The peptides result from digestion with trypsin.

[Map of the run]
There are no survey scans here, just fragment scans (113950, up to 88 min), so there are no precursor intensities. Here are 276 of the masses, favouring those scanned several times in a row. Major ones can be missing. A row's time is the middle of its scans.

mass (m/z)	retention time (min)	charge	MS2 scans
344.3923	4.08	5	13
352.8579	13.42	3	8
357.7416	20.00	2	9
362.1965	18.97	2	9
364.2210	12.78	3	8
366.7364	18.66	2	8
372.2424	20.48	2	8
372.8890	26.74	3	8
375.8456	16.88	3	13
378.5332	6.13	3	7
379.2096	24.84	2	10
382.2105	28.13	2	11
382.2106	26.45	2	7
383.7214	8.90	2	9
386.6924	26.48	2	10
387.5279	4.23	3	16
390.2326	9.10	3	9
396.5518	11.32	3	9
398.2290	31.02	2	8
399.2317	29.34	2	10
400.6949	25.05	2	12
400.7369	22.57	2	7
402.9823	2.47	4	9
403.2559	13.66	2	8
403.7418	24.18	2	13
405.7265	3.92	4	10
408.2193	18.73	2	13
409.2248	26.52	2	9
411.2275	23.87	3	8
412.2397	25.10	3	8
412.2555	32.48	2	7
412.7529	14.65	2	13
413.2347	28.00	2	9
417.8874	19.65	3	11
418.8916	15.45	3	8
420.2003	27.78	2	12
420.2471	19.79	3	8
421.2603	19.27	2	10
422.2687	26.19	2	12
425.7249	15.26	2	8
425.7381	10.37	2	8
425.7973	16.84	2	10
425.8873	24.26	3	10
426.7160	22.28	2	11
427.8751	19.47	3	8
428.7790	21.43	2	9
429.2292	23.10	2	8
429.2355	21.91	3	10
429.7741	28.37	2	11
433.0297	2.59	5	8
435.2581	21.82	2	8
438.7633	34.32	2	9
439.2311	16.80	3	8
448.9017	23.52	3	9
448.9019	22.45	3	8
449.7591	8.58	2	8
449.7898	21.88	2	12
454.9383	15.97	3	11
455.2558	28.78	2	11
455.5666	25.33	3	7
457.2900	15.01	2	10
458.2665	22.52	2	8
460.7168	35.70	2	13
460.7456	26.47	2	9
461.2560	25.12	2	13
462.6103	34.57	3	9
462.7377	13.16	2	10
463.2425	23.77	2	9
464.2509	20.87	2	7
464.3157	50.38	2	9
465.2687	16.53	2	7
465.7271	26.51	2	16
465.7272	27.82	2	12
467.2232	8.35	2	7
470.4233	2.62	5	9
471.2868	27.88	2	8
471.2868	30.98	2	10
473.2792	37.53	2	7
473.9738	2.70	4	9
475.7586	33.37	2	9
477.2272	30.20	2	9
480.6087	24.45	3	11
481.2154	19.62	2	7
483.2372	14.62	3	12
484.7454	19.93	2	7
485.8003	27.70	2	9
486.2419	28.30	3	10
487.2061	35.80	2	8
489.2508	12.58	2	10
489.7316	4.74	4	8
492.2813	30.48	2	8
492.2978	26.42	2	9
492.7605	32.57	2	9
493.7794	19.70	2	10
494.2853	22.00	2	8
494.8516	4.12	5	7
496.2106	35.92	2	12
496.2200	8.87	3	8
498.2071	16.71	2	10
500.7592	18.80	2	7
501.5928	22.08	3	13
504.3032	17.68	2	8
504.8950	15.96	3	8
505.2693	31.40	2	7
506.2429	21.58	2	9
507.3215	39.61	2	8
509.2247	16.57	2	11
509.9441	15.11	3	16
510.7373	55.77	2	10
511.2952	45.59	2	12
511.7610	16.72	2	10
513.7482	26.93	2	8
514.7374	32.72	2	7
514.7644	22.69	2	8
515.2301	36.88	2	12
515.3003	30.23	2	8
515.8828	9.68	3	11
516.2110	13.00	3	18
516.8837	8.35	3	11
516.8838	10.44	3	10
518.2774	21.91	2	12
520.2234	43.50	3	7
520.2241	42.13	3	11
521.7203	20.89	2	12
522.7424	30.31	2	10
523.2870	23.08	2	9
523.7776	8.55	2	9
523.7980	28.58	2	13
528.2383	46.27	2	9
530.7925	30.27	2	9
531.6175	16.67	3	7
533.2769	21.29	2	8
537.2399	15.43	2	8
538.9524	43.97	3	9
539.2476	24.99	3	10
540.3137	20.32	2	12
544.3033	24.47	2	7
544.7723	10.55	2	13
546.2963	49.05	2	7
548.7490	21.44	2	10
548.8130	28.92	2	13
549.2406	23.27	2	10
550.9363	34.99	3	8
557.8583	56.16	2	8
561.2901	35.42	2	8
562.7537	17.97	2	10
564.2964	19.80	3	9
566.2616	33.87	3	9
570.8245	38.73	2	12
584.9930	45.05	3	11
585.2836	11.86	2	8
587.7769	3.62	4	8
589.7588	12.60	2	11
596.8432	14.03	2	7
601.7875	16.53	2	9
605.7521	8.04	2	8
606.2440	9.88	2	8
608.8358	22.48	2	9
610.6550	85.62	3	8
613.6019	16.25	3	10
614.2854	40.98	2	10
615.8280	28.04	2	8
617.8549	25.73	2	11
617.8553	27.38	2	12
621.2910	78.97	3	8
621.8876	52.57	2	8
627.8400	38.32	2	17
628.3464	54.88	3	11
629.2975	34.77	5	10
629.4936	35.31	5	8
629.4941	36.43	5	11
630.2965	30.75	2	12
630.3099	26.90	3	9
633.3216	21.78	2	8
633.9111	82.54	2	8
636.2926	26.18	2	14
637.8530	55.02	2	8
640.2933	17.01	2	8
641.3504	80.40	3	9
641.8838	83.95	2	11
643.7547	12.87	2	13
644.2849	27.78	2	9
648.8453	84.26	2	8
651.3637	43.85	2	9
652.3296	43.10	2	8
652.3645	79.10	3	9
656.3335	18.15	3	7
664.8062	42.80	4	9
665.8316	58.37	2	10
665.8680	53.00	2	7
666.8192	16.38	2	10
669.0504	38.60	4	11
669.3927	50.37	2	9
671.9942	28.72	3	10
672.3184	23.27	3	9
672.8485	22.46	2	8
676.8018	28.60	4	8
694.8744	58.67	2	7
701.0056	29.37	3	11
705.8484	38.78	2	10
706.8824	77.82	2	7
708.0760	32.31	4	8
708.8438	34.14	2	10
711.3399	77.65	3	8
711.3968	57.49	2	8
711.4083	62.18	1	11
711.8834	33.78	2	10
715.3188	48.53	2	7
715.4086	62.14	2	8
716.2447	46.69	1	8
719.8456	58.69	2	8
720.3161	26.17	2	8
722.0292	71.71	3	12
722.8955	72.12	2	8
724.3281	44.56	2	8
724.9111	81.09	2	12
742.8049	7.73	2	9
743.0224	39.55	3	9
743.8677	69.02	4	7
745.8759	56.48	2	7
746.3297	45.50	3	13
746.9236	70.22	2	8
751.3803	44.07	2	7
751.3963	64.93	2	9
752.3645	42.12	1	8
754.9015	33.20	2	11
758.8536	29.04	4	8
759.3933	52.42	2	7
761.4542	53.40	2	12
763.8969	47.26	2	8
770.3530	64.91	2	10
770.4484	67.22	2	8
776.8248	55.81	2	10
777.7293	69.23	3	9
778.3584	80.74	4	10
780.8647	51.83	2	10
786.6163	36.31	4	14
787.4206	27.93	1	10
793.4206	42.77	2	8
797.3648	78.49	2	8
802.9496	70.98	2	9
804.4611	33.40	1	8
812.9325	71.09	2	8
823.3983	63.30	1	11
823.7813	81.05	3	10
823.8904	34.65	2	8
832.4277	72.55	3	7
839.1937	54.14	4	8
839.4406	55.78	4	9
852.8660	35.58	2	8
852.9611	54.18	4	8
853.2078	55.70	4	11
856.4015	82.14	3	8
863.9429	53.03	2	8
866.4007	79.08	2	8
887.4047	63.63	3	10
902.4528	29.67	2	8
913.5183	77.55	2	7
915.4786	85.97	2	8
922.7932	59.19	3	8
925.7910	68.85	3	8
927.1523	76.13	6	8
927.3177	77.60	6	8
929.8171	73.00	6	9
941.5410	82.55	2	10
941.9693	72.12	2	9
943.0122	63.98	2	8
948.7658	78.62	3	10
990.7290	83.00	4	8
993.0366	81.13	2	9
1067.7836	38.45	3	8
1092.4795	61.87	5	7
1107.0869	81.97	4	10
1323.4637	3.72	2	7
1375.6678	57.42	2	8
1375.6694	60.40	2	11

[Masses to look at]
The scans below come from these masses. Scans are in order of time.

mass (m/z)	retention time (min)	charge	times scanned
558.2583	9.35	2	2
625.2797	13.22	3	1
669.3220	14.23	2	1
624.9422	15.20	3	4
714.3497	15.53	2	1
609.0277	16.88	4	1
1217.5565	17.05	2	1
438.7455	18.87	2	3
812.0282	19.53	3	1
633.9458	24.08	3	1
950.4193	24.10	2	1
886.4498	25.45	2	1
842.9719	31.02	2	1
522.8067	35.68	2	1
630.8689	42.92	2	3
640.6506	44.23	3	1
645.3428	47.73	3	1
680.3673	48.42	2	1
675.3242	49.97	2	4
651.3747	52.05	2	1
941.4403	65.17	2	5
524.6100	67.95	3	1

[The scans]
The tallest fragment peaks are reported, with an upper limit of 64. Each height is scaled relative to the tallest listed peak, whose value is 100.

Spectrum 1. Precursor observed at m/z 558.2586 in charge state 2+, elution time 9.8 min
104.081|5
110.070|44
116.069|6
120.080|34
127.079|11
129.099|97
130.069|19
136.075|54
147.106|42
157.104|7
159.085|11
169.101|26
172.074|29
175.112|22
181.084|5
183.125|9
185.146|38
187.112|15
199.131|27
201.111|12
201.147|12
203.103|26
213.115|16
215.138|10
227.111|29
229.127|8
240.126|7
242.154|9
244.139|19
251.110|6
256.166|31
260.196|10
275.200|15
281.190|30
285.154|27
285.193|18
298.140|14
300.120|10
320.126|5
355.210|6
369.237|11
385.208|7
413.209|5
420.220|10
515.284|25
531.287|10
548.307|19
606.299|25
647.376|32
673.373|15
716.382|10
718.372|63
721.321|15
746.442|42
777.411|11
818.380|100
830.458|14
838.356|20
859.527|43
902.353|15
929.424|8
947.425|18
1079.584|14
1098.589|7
Peptide call: APEPDWSSAR (confidence 90%)
Labelled peaks:
420.220  y4
606.299  y5
721.321  y6
818.380  y7
947.425  y8
298.140  b3
229.127  y2-17

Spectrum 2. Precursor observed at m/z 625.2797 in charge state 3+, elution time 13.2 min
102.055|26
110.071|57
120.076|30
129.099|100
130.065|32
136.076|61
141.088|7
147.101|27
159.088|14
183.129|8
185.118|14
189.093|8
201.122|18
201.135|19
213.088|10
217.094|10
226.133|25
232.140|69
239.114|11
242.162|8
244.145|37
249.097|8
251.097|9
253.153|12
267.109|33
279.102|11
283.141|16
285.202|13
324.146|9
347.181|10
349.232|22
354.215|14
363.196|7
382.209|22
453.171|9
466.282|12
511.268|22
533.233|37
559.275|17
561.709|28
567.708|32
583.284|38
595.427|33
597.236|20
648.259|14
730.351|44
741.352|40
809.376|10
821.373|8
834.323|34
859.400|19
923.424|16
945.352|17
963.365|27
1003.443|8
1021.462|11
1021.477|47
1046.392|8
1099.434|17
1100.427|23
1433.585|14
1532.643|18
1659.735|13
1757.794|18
Peptide call: DPKVFWHEGEN[+0.9840]GEDGR isolated at M+1 (confidence 30%)
Labelled peaks:
232.140  y2
533.233  y5
648.259  y6
834.323  y8
963.365  y9
1100.427  y10
1433.585  y12
1532.643  y13
1757.794  y15
213.088  b2
945.352  y9-18
453.171  internal-HEGE
102.055  Imm-E
110.071  Imm-H

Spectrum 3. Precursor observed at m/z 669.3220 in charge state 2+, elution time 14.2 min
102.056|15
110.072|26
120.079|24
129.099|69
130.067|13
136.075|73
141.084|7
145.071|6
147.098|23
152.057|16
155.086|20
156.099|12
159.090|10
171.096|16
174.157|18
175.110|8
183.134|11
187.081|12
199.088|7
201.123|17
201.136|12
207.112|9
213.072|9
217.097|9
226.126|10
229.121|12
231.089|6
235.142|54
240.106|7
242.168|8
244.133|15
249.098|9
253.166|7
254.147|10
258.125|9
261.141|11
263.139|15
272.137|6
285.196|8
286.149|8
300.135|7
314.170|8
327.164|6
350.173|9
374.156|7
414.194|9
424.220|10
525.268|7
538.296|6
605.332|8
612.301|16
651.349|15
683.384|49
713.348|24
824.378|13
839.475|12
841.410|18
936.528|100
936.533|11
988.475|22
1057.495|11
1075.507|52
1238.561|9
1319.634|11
Peptide call: VYSFQTSTYNK (confidence 99%)
Labelled peaks:
424.220  y3
525.268  y4
612.301  y5
713.348  y6
841.410  y7
988.475  y8
1075.507  y9
1238.561  y10
263.139  b2
350.173  b3
824.378  y7-17
1057.495  y9-18
235.142  a2
120.079  Imm-F
136.075  Imm-Y

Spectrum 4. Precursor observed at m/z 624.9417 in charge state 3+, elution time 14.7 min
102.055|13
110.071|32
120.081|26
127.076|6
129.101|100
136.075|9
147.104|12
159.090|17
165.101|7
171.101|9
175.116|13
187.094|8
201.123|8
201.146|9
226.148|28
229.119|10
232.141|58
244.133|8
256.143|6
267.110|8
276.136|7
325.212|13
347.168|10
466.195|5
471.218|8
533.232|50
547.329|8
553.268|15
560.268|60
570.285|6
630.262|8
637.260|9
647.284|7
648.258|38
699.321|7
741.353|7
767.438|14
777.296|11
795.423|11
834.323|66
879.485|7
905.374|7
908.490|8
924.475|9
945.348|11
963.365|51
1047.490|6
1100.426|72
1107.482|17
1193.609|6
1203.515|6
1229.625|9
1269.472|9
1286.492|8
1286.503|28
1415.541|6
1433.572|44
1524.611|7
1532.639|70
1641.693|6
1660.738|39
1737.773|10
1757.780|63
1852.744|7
Peptide call: DPKVFWHEGEN[+0.9840]GEDGR (confidence 99%)
Labelled peaks:
232.141  y2
347.168  y3
533.232  y5
648.258  y6
777.296  y7
834.323  y8
963.365  y9
1100.426  y10
1286.503  y11
1433.572  y12
1532.639  y13
1660.738  y14
1757.780  y15
1641.693  b14
945.348  y9-18
1269.472  y11-17
267.110  internal-HE
570.285  internal-VFWH
102.055  Imm-E
110.071  Imm-H
120.081  Imm-F
159.090  Imm-W

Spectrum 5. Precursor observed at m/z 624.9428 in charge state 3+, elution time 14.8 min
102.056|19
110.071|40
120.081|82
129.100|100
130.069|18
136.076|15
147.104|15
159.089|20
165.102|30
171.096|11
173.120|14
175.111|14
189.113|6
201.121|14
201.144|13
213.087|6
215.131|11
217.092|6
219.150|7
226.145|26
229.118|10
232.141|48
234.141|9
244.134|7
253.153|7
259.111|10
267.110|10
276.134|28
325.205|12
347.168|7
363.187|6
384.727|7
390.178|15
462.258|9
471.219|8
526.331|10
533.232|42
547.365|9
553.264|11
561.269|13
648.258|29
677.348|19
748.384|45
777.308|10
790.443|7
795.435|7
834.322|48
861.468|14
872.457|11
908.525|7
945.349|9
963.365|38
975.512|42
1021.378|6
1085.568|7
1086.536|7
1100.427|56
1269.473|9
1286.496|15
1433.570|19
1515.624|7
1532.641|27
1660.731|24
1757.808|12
Same precursor as scan 4 and at about the same time. Recurring here: scan 4's y7, y8, y9, y10, y11, y12, y13 and y14.
Peptide call: DPKVFWHEGEN[+0.9840]GEDGR (confidence 99%)
Labelled peaks:
232.141  y2
347.168  y3
533.232  y5
648.258  y6
777.308  y7
834.322  y8
963.365  y9
1100.427  y10
1286.496  y11
1433.570  y12
1532.641  y13
1660.731  y14
213.087  b2
171.096  b3^2
945.349  y9-18
1269.473  y11-17
1515.624  y13-17
267.110  internal-HE
795.435  internal-PKVFWH
102.056  Imm-E
110.071  Imm-H
120.081  Imm-F

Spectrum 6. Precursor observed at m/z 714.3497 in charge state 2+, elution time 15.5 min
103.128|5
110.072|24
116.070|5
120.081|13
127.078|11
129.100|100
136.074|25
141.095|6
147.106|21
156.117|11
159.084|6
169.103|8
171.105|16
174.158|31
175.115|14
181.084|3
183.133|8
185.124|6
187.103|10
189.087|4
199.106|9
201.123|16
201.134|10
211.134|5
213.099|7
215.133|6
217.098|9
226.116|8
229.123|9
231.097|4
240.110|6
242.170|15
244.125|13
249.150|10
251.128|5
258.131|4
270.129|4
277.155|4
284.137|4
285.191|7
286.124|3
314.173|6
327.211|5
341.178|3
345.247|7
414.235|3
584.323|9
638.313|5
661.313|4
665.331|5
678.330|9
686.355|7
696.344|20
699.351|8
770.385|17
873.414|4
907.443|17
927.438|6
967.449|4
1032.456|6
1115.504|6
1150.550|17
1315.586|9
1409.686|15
Peptide call: YLNQHADYFVR isolated at M+2 (confidence 60%) / YLN[+0.9840]QHADYFVR isolated at M+1 (confidence 20%) / YLNQ[+0.9840]HADYFVR isolated at M+1 (confidence 5%)
The extra dalton could be deamidation or an isotope peak.
Labelled peaks (best match):
175.115  y1
584.323  y4
699.351  y5
770.385  y6
907.443  y7
277.155  b2
341.178  y5-18^2
638.313  b5-18
110.072  Imm-H
120.081  Imm-F
136.074  Imm-Y

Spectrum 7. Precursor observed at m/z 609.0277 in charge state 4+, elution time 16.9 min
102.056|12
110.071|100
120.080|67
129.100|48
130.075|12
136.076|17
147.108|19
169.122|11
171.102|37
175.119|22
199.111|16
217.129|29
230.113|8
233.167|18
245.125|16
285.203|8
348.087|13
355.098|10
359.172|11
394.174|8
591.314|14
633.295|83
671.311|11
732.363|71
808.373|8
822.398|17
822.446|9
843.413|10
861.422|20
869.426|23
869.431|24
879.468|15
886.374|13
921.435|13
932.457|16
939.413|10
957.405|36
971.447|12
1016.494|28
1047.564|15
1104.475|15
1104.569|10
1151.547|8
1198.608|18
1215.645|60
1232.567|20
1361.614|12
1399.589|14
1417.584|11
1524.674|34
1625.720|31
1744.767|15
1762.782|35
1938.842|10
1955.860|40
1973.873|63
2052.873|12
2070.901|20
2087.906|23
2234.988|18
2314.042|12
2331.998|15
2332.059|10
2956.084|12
Peptide call: TPFNPNHTYESEFHVSQNER (confidence 99%)
Labelled peaks:
175.119  y1
633.295  y5
732.363  y6
869.426  y7
1016.494  y8
1232.567  y10
1361.614  y11
1524.674  y12
1625.720  y13
1762.782  y14
1973.873  y16
2087.906  y17
2234.988  y18
2332.059  y19
199.111  b2
671.311  b6
808.373  b7
1744.767  y14-18
1955.860  y16-18
2070.901  y17-17
2314.042  y19-18
1399.589  b12-18
359.172  internal-PFN
102.056  Imm-E
110.071  Imm-H
120.080  Imm-F
136.076  Imm-Y

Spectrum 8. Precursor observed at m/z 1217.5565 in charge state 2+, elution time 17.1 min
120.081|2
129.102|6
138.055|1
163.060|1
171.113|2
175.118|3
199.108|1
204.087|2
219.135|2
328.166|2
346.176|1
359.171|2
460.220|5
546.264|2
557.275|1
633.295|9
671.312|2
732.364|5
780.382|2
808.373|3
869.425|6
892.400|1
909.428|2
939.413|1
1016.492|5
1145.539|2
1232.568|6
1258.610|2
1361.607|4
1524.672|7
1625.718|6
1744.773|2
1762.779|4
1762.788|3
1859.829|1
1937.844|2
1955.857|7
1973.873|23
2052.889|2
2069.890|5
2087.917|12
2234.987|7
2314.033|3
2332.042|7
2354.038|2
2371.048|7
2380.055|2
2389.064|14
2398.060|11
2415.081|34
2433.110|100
Peptide call: TPFNPNHTYESEFHVSQNER isolated at M+1 (confidence 90%)
Labelled peaks:
175.118  y1
546.264  y4
633.295  y5
732.364  y6
869.425  y7
1016.492  y8
1145.539  y9
1232.568  y10
1361.607  y11
1524.672  y12
1625.718  y13
1762.779  y14
1973.873  y16
2087.917  y17
2234.987  y18
2332.042  y19
199.108  b2
346.176  b3
460.220  b4
557.275  b5
671.312  b6
808.373  b7
909.428  b8
1744.773  y14-18
1955.857  y16-18
2069.890  y17-18
2314.033  y19-18
328.166  b3-18
892.400  b8-17
171.113  a2
780.382  a7
359.171  internal-PFN
120.081  Imm-F

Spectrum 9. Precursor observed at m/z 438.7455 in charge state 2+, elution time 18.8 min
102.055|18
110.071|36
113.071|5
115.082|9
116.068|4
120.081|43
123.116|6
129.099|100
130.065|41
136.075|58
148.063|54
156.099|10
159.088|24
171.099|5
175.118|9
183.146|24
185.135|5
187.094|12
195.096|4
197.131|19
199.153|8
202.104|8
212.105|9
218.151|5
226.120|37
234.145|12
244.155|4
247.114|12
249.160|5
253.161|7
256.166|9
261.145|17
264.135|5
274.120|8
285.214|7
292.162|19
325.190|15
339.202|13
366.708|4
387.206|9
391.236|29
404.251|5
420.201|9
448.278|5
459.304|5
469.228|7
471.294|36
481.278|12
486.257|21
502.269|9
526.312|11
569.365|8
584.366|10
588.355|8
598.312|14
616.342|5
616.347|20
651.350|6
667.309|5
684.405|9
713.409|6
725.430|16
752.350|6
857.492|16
Peptide call: YKVPQLE (confidence 95%)
Labelled peaks:
148.063  y1
261.145  y2
486.257  y4
391.236  b3
616.347  b5
469.228  y4-17
588.355  a5
325.190  internal-VPQ
339.202  internal-PQL
102.055  Imm-E
136.075  Imm-Y

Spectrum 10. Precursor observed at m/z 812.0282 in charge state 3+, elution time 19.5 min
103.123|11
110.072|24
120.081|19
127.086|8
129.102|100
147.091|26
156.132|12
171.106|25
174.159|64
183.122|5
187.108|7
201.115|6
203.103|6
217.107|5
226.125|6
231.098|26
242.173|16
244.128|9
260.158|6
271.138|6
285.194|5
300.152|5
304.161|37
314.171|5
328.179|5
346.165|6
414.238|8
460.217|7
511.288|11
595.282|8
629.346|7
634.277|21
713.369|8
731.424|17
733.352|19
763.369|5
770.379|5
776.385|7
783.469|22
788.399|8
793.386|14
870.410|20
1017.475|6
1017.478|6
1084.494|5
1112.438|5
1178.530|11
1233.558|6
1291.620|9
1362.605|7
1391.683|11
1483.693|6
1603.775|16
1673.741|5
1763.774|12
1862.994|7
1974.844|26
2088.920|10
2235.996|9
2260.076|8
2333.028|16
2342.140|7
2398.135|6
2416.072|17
Against scan 7, the neutral mass is about 0.98 Da heavier. Shifted by that mass: scan 7's y5 to 634.277, y6 to 733.352, y7 to 870.410, y8 to 1017.475, y10 to 1233.558.
Peptide call: TPFNPNHTYESEFHVSQN[+0.9840]ER (confidence 98%)
Labelled peaks:
304.161  y2
634.277  y5
733.352  y6
870.410  y7
1017.475  y8
1233.558  y10
1362.605  y11
1763.774  y14
1974.844  y16
2088.920  y17
2235.996  y18
2333.028  y19
460.217  b4
110.072  Imm-H
120.081  Imm-F

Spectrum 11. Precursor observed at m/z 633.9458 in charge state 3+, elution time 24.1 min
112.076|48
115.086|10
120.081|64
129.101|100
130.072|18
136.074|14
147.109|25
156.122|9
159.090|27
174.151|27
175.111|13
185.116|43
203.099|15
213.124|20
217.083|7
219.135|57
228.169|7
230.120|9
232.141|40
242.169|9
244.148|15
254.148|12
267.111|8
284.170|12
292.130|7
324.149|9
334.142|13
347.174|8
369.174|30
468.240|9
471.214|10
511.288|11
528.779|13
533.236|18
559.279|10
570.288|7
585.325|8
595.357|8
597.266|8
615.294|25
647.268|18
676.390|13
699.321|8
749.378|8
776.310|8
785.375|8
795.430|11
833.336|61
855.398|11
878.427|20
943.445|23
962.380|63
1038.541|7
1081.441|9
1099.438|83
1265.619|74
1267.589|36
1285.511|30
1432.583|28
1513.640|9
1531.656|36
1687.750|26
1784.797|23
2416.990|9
Compared with scan 5, the neutral mass is about 27.01 Da heavier. The peaks in common include that scan's y2, y3 and y5. Shifted by that mass: scan 5's y14 to 1687.750.
Peptide call: DPK[+27.9949]VFWHEGENGEDGR (confidence 55%) / [+27.9949]-DPKVFWHEGENGEDGR (confidence 35%)
Positional isomers that this scan does not fully resolve.
Labelled peaks (best match):
232.141  y2
347.174  y3
533.236  y5
647.268  y6
776.310  y7
833.336  y8
962.380  y9
1099.438  y10
1285.511  y11
1432.583  y12
1531.656  y13
1687.750  y14
1784.797  y15
369.174  b3
468.240  b4
1081.441  y10-18
1513.640  y13-18
254.148  internal-PK[+27.9949]
267.111  internal-HE
471.214  internal-FWH
120.081  Imm-F
159.090  Imm-W

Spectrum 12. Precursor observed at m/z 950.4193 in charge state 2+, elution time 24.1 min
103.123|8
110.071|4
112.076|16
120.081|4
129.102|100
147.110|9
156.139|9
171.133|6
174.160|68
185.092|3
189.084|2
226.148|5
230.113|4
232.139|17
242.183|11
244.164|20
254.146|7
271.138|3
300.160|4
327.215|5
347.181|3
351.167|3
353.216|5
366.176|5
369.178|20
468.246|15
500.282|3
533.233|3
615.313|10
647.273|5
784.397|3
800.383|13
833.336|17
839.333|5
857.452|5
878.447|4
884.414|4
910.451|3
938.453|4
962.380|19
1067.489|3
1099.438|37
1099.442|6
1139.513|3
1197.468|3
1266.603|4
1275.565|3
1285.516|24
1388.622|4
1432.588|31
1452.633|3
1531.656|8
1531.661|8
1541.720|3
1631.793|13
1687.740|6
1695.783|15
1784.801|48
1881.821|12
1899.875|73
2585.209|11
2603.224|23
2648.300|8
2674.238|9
Compared with scan 5, this peptide measures about 27.02 Da heavier. Shared peaks include scan 5's y2 and y5. Shifted by that mass: that scan's y14 to 1687.740.
Peptide call: DPK[+27.9949]VFWHEGENGEDGR (confidence 85%)
Labelled peaks:
232.139  y2
533.233  y5
647.273  y6
833.336  y8
962.380  y9
1099.442  y10
1285.516  y11
1432.588  y12
1531.656  y13
1687.740  y14
1784.801  y15
369.178  b3
468.246  b4
615.313  b5
938.453  b7
1067.489  b8
351.167  b3-18
185.092  a2
910.451  a7
353.216  internal-PK[+27.9949]V
110.071  Imm-H
120.081  Imm-F

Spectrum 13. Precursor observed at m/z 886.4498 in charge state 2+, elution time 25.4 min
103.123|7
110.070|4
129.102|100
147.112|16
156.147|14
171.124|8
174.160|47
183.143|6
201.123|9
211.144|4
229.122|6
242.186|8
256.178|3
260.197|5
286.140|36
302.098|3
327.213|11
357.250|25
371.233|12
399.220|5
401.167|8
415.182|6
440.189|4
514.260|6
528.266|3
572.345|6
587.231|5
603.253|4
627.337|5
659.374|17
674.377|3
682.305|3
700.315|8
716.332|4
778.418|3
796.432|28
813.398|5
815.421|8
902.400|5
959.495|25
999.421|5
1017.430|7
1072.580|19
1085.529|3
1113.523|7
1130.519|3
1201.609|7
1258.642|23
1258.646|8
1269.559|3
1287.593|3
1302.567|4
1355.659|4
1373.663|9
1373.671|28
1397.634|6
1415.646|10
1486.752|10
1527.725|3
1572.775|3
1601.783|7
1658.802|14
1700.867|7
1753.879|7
Peptide call: IGDIDGELYHSSQPLK (confidence 99%)
Labelled peaks:
147.112  y1
260.197  y2
357.250  y3
572.345  y5
659.374  y6
796.432  y7
959.495  y8
1072.580  y9
1258.642  y11
1373.671  y12
1486.752  y13
1601.783  y14
1658.802  y15
286.140  b3
399.220  b4
700.315  b7
813.398  b8
1113.523  b10
1287.593  b12
1415.646  b13
129.102  y1-18
242.186  y2-18
778.418  y7-18
1355.659  y12-18
682.305  b7-18
1397.634  b13-18
371.233  a4
1085.529  a10
211.144  internal-PL
302.098  internal-DGE
401.167  internal-GDID
415.182  internal-IDGE
440.189  internal-HSSQ
110.070  Imm-H

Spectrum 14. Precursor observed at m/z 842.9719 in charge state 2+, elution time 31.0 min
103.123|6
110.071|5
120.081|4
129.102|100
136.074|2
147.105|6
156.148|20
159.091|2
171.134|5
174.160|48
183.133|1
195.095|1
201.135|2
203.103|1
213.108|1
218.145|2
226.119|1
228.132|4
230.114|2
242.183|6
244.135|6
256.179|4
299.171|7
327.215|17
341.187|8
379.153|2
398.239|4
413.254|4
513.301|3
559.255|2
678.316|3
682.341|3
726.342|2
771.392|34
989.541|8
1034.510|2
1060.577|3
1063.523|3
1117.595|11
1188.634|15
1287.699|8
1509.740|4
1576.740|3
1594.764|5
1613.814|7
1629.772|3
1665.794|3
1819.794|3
Peptide call: LNAVVAGAGTGGTISGIAR (confidence 90%)
Labelled peaks:
989.541  y11
1060.577  y12
1117.595  y13
1188.634  y14
1287.699  y15
228.132  b2
299.171  b3
398.239  b4

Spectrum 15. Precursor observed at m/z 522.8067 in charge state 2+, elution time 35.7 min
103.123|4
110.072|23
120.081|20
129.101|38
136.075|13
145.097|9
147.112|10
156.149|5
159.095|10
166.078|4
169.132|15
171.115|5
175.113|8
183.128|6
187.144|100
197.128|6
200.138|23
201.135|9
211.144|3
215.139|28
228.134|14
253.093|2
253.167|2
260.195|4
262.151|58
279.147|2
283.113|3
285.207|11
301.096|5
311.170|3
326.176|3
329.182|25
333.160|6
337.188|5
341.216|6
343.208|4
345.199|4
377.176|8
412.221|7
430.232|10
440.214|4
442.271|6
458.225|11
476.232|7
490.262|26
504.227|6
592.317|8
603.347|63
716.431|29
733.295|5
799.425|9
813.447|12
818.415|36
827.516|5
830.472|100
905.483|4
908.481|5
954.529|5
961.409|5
Peptide call: TLNIIIDSR (confidence 99%)
Labelled peaks:
262.151  y2
377.176  y3
490.262  y4
603.347  y5
716.431  y6
830.472  y7
215.139  b2
329.182  b3
442.271  b4
813.447  y7-17
197.128  b2-18
311.170  b3-18
187.144  a2
200.138  internal-LN-28
228.134  internal-LN
341.216  internal-LNI

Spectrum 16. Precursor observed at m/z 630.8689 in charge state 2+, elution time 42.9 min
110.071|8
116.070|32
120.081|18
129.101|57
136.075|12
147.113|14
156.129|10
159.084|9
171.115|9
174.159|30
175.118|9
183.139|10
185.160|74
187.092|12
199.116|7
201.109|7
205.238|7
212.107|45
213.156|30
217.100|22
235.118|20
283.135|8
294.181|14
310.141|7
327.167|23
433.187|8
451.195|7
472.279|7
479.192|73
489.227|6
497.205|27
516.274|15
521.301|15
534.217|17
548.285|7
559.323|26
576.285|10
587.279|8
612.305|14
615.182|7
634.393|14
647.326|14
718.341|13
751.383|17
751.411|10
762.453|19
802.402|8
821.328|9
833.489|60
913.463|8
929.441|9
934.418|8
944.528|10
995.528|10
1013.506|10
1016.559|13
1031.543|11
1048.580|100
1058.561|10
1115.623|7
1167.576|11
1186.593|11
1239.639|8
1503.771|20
Peptide call: VLSQAQLNIFK (confidence 99%)
Labelled peaks:
147.113  y1
294.181  y2
634.393  y5
762.453  y6
833.489  y7
1048.580  y9
213.156  b2
129.101  y1-18
944.528  y8-17
1031.543  y9-17
516.274  y9-17^2
120.081  Imm-F

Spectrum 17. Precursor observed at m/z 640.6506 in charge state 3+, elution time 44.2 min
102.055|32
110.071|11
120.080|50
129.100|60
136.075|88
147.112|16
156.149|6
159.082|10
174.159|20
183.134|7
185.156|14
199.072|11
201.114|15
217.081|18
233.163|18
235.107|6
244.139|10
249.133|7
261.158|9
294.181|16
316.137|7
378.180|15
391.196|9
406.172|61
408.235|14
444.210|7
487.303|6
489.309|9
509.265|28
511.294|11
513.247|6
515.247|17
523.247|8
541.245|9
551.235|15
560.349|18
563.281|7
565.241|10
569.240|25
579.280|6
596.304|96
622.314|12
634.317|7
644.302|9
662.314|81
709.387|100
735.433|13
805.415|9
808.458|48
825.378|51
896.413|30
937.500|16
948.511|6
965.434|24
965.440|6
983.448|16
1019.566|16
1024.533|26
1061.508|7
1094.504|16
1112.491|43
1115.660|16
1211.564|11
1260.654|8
Peptide call: KDAEAFYASEVLSTNFK (confidence 99%)
Labelled peaks:
147.112  y1
294.181  y2
596.304  y5
709.387  y6
808.458  y7
937.500  y8
1024.533  y9
444.210  b4
515.247  b5
662.314  b6
825.378  b7
896.413  b8
983.448  b9
1112.491  b10
1211.564  b11
391.196  y3-17
579.280  y5-17
644.302  b6-18
965.434  b9-18
634.317  a6
199.072  internal-SE-18
217.081  internal-SE
235.107  internal-YA
102.055  Imm-E
120.080  Imm-F
136.075  Imm-Y

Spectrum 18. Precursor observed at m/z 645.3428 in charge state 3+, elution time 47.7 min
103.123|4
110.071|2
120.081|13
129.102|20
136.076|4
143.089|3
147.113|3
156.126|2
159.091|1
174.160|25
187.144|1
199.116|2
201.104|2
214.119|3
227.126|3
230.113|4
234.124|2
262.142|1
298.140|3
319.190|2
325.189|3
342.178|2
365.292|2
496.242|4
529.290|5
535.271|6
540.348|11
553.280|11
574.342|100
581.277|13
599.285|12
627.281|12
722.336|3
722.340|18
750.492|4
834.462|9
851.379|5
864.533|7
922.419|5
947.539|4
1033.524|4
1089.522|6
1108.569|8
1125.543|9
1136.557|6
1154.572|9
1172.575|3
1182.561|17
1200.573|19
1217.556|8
Peptide call: KQGLLPLNFAEPEAYDK isolated at M+1 (confidence 90%)
Labelled peaks:
147.113  y1
262.142  y2
496.242  y4
722.336  y6
851.379  y7
922.419  y8
540.348  b5
750.492  b7
864.533  b8
129.102  y1-18
120.081  b2-18^2
136.076  Imm-Y

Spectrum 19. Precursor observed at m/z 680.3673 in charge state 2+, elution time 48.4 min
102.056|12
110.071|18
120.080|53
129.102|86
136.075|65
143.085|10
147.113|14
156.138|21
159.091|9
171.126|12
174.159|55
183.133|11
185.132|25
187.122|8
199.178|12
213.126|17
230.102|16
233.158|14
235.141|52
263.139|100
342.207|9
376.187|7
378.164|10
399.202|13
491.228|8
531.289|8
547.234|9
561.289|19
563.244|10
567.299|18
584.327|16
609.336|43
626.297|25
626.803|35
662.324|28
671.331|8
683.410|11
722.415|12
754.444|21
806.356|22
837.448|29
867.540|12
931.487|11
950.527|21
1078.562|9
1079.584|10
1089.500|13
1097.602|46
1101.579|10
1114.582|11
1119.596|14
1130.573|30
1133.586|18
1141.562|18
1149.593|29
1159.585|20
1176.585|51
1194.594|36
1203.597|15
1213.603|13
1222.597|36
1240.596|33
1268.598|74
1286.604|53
Peptide call: YVFLDLPLHDK (confidence 99%)
Labelled peaks:
147.113  y1
399.202  y3
609.336  y5
722.415  y6
837.448  y7
950.527  y8
1097.602  y9
263.139  b2
129.102  y1-18
1079.584  y9-18
235.141  a2
376.187  internal-FLD
110.071  Imm-H
120.080  Imm-F
136.075  Imm-Y

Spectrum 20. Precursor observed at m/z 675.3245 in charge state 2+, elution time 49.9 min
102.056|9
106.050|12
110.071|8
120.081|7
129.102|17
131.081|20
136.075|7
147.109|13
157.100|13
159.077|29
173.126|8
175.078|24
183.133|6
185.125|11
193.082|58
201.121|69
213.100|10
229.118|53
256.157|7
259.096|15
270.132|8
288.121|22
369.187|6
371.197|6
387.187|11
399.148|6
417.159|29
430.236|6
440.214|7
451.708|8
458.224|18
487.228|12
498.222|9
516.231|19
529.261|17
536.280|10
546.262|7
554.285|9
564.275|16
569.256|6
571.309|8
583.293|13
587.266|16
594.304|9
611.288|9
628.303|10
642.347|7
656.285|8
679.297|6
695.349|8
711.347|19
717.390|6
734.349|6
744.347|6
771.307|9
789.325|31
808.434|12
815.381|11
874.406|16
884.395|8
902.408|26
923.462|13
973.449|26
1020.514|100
Peptide call: SAEEVASDIAALSS (confidence 99%)
Labelled peaks:
106.050  y1
193.082  y2
159.077  b2
288.121  b3
417.159  b4
516.231  b5
587.266  b6
789.325  b8
902.408  b9
973.449  b10
399.148  b4-18
498.222  b5-18
569.256  b6-18
656.285  b7-18
771.307  b8-18
884.395  b9-18
131.081  a2
387.187  internal-EVAS
102.056  Imm-E

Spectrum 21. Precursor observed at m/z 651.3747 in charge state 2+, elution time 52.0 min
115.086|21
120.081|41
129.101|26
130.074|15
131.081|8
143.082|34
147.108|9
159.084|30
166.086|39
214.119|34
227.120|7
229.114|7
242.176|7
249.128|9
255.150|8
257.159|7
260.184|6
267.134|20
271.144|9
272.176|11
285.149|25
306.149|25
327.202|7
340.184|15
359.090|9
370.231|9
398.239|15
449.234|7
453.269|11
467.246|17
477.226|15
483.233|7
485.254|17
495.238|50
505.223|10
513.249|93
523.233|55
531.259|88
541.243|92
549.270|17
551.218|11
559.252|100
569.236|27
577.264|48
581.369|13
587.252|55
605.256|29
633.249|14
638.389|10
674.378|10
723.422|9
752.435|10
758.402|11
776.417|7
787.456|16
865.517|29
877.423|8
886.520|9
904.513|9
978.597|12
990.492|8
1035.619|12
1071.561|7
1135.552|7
Peptide call: AAAALKPELLGTF (confidence 99%)
Labelled peaks:
166.086  y1
267.134  y2
776.417  y7
904.513  y8
143.082  b2
214.119  b3
398.239  b5
752.435  b8
865.517  b9
978.597  b10
1035.619  b11
758.402  y7-18
115.086  a2
327.202  internal-AAAL
340.184  internal-PEL
453.269  internal-PELL
120.081  Imm-F

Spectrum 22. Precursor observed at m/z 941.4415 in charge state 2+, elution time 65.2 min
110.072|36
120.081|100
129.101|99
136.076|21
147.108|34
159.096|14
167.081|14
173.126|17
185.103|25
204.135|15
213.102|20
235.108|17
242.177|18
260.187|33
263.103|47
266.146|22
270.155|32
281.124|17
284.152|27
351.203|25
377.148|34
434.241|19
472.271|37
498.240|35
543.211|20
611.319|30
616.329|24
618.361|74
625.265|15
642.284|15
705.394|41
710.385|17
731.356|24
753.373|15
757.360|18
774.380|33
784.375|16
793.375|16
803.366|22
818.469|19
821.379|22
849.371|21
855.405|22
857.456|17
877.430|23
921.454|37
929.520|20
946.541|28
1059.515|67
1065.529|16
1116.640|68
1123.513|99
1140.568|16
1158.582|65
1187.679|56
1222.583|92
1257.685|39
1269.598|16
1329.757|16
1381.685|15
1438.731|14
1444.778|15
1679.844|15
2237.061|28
Peptide call: FDNPSVVSDFYLM[+15.9949]FGK (confidence 99%)
Labelled peaks:
204.135  y2
351.203  y3
498.240  y4
611.319  y5
774.380  y6
921.454  y7
1123.513  y9
1222.583  y10
753.373  y13^2
263.103  b2
377.148  b3
129.101  y1-18
434.241  y4-64
710.385  y6-64
757.360  y6-17
857.456  y7-64
1059.515  y9-64
1158.582  y10-64
642.284  b6-18
235.108  a2
120.081  Imm-F
136.076  Imm-Y

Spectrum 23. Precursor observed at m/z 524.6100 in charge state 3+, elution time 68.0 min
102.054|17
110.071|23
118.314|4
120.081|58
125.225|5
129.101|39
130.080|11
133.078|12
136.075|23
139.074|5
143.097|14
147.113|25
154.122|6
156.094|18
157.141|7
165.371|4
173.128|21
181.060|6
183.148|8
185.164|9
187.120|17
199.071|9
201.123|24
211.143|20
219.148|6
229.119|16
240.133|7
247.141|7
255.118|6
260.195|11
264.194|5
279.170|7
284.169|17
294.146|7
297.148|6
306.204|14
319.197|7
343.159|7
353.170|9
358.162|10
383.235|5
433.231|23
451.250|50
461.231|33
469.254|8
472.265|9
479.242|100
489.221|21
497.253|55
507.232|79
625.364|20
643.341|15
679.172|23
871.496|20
Peptide call: EDIVDQFVELVHK isolated at M+1 (confidence 80%)
Labelled peaks:
147.113  y1
284.169  y2
383.235  y3
625.364  y5
871.496  y7
358.162  b3
129.101  y1-18
102.054  a1
110.071  Imm-H
120.081  Imm-F

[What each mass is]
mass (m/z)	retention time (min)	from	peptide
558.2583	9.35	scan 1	APEPDWSSAR
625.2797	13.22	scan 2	DPKVFWHEGEN[+0.9840]GEDGR isolated at M+1 (only a guess)
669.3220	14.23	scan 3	VYSFQTSTYNK
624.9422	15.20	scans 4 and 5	DPKVFWHEGEN[+0.9840]GEDGR
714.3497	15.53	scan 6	YLNQHADYFVR isolated at M+2 (uncertain)
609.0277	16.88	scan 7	TPFNPNHTYESEFHVSQNER
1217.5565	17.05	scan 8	TPFNPNHTYESEFHVSQNER isolated at M+1
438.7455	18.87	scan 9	YKVPQLE
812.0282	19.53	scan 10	TPFNPNHTYESEFHVSQN[+0.9840]ER
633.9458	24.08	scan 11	DPK[+27.9949]VFWHEGENGEDGR (site uncertain)
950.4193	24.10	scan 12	DPK[+27.9949]VFWHEGENGEDGR
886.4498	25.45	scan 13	IGDIDGELYHSSQPLK
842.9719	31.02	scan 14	LNAVVAGAGTGGTISGIAR
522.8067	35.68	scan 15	TLNIIIDSR
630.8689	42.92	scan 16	VLSQAQLNIFK
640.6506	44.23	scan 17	KDAEAFYASEVLSTNFK
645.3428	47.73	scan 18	KQGLLPLNFAEPEAYDK isolated at M+1
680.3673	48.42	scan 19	YVFLDLPLHDK
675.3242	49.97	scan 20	SAEEVASDIAALSS
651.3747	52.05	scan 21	AAAALKPELLGTF
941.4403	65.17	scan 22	FDNPSVVSDFYLM[+15.9949]FGK
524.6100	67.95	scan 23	EDIVDQFVELVHK isolated at M+1 (uncertain)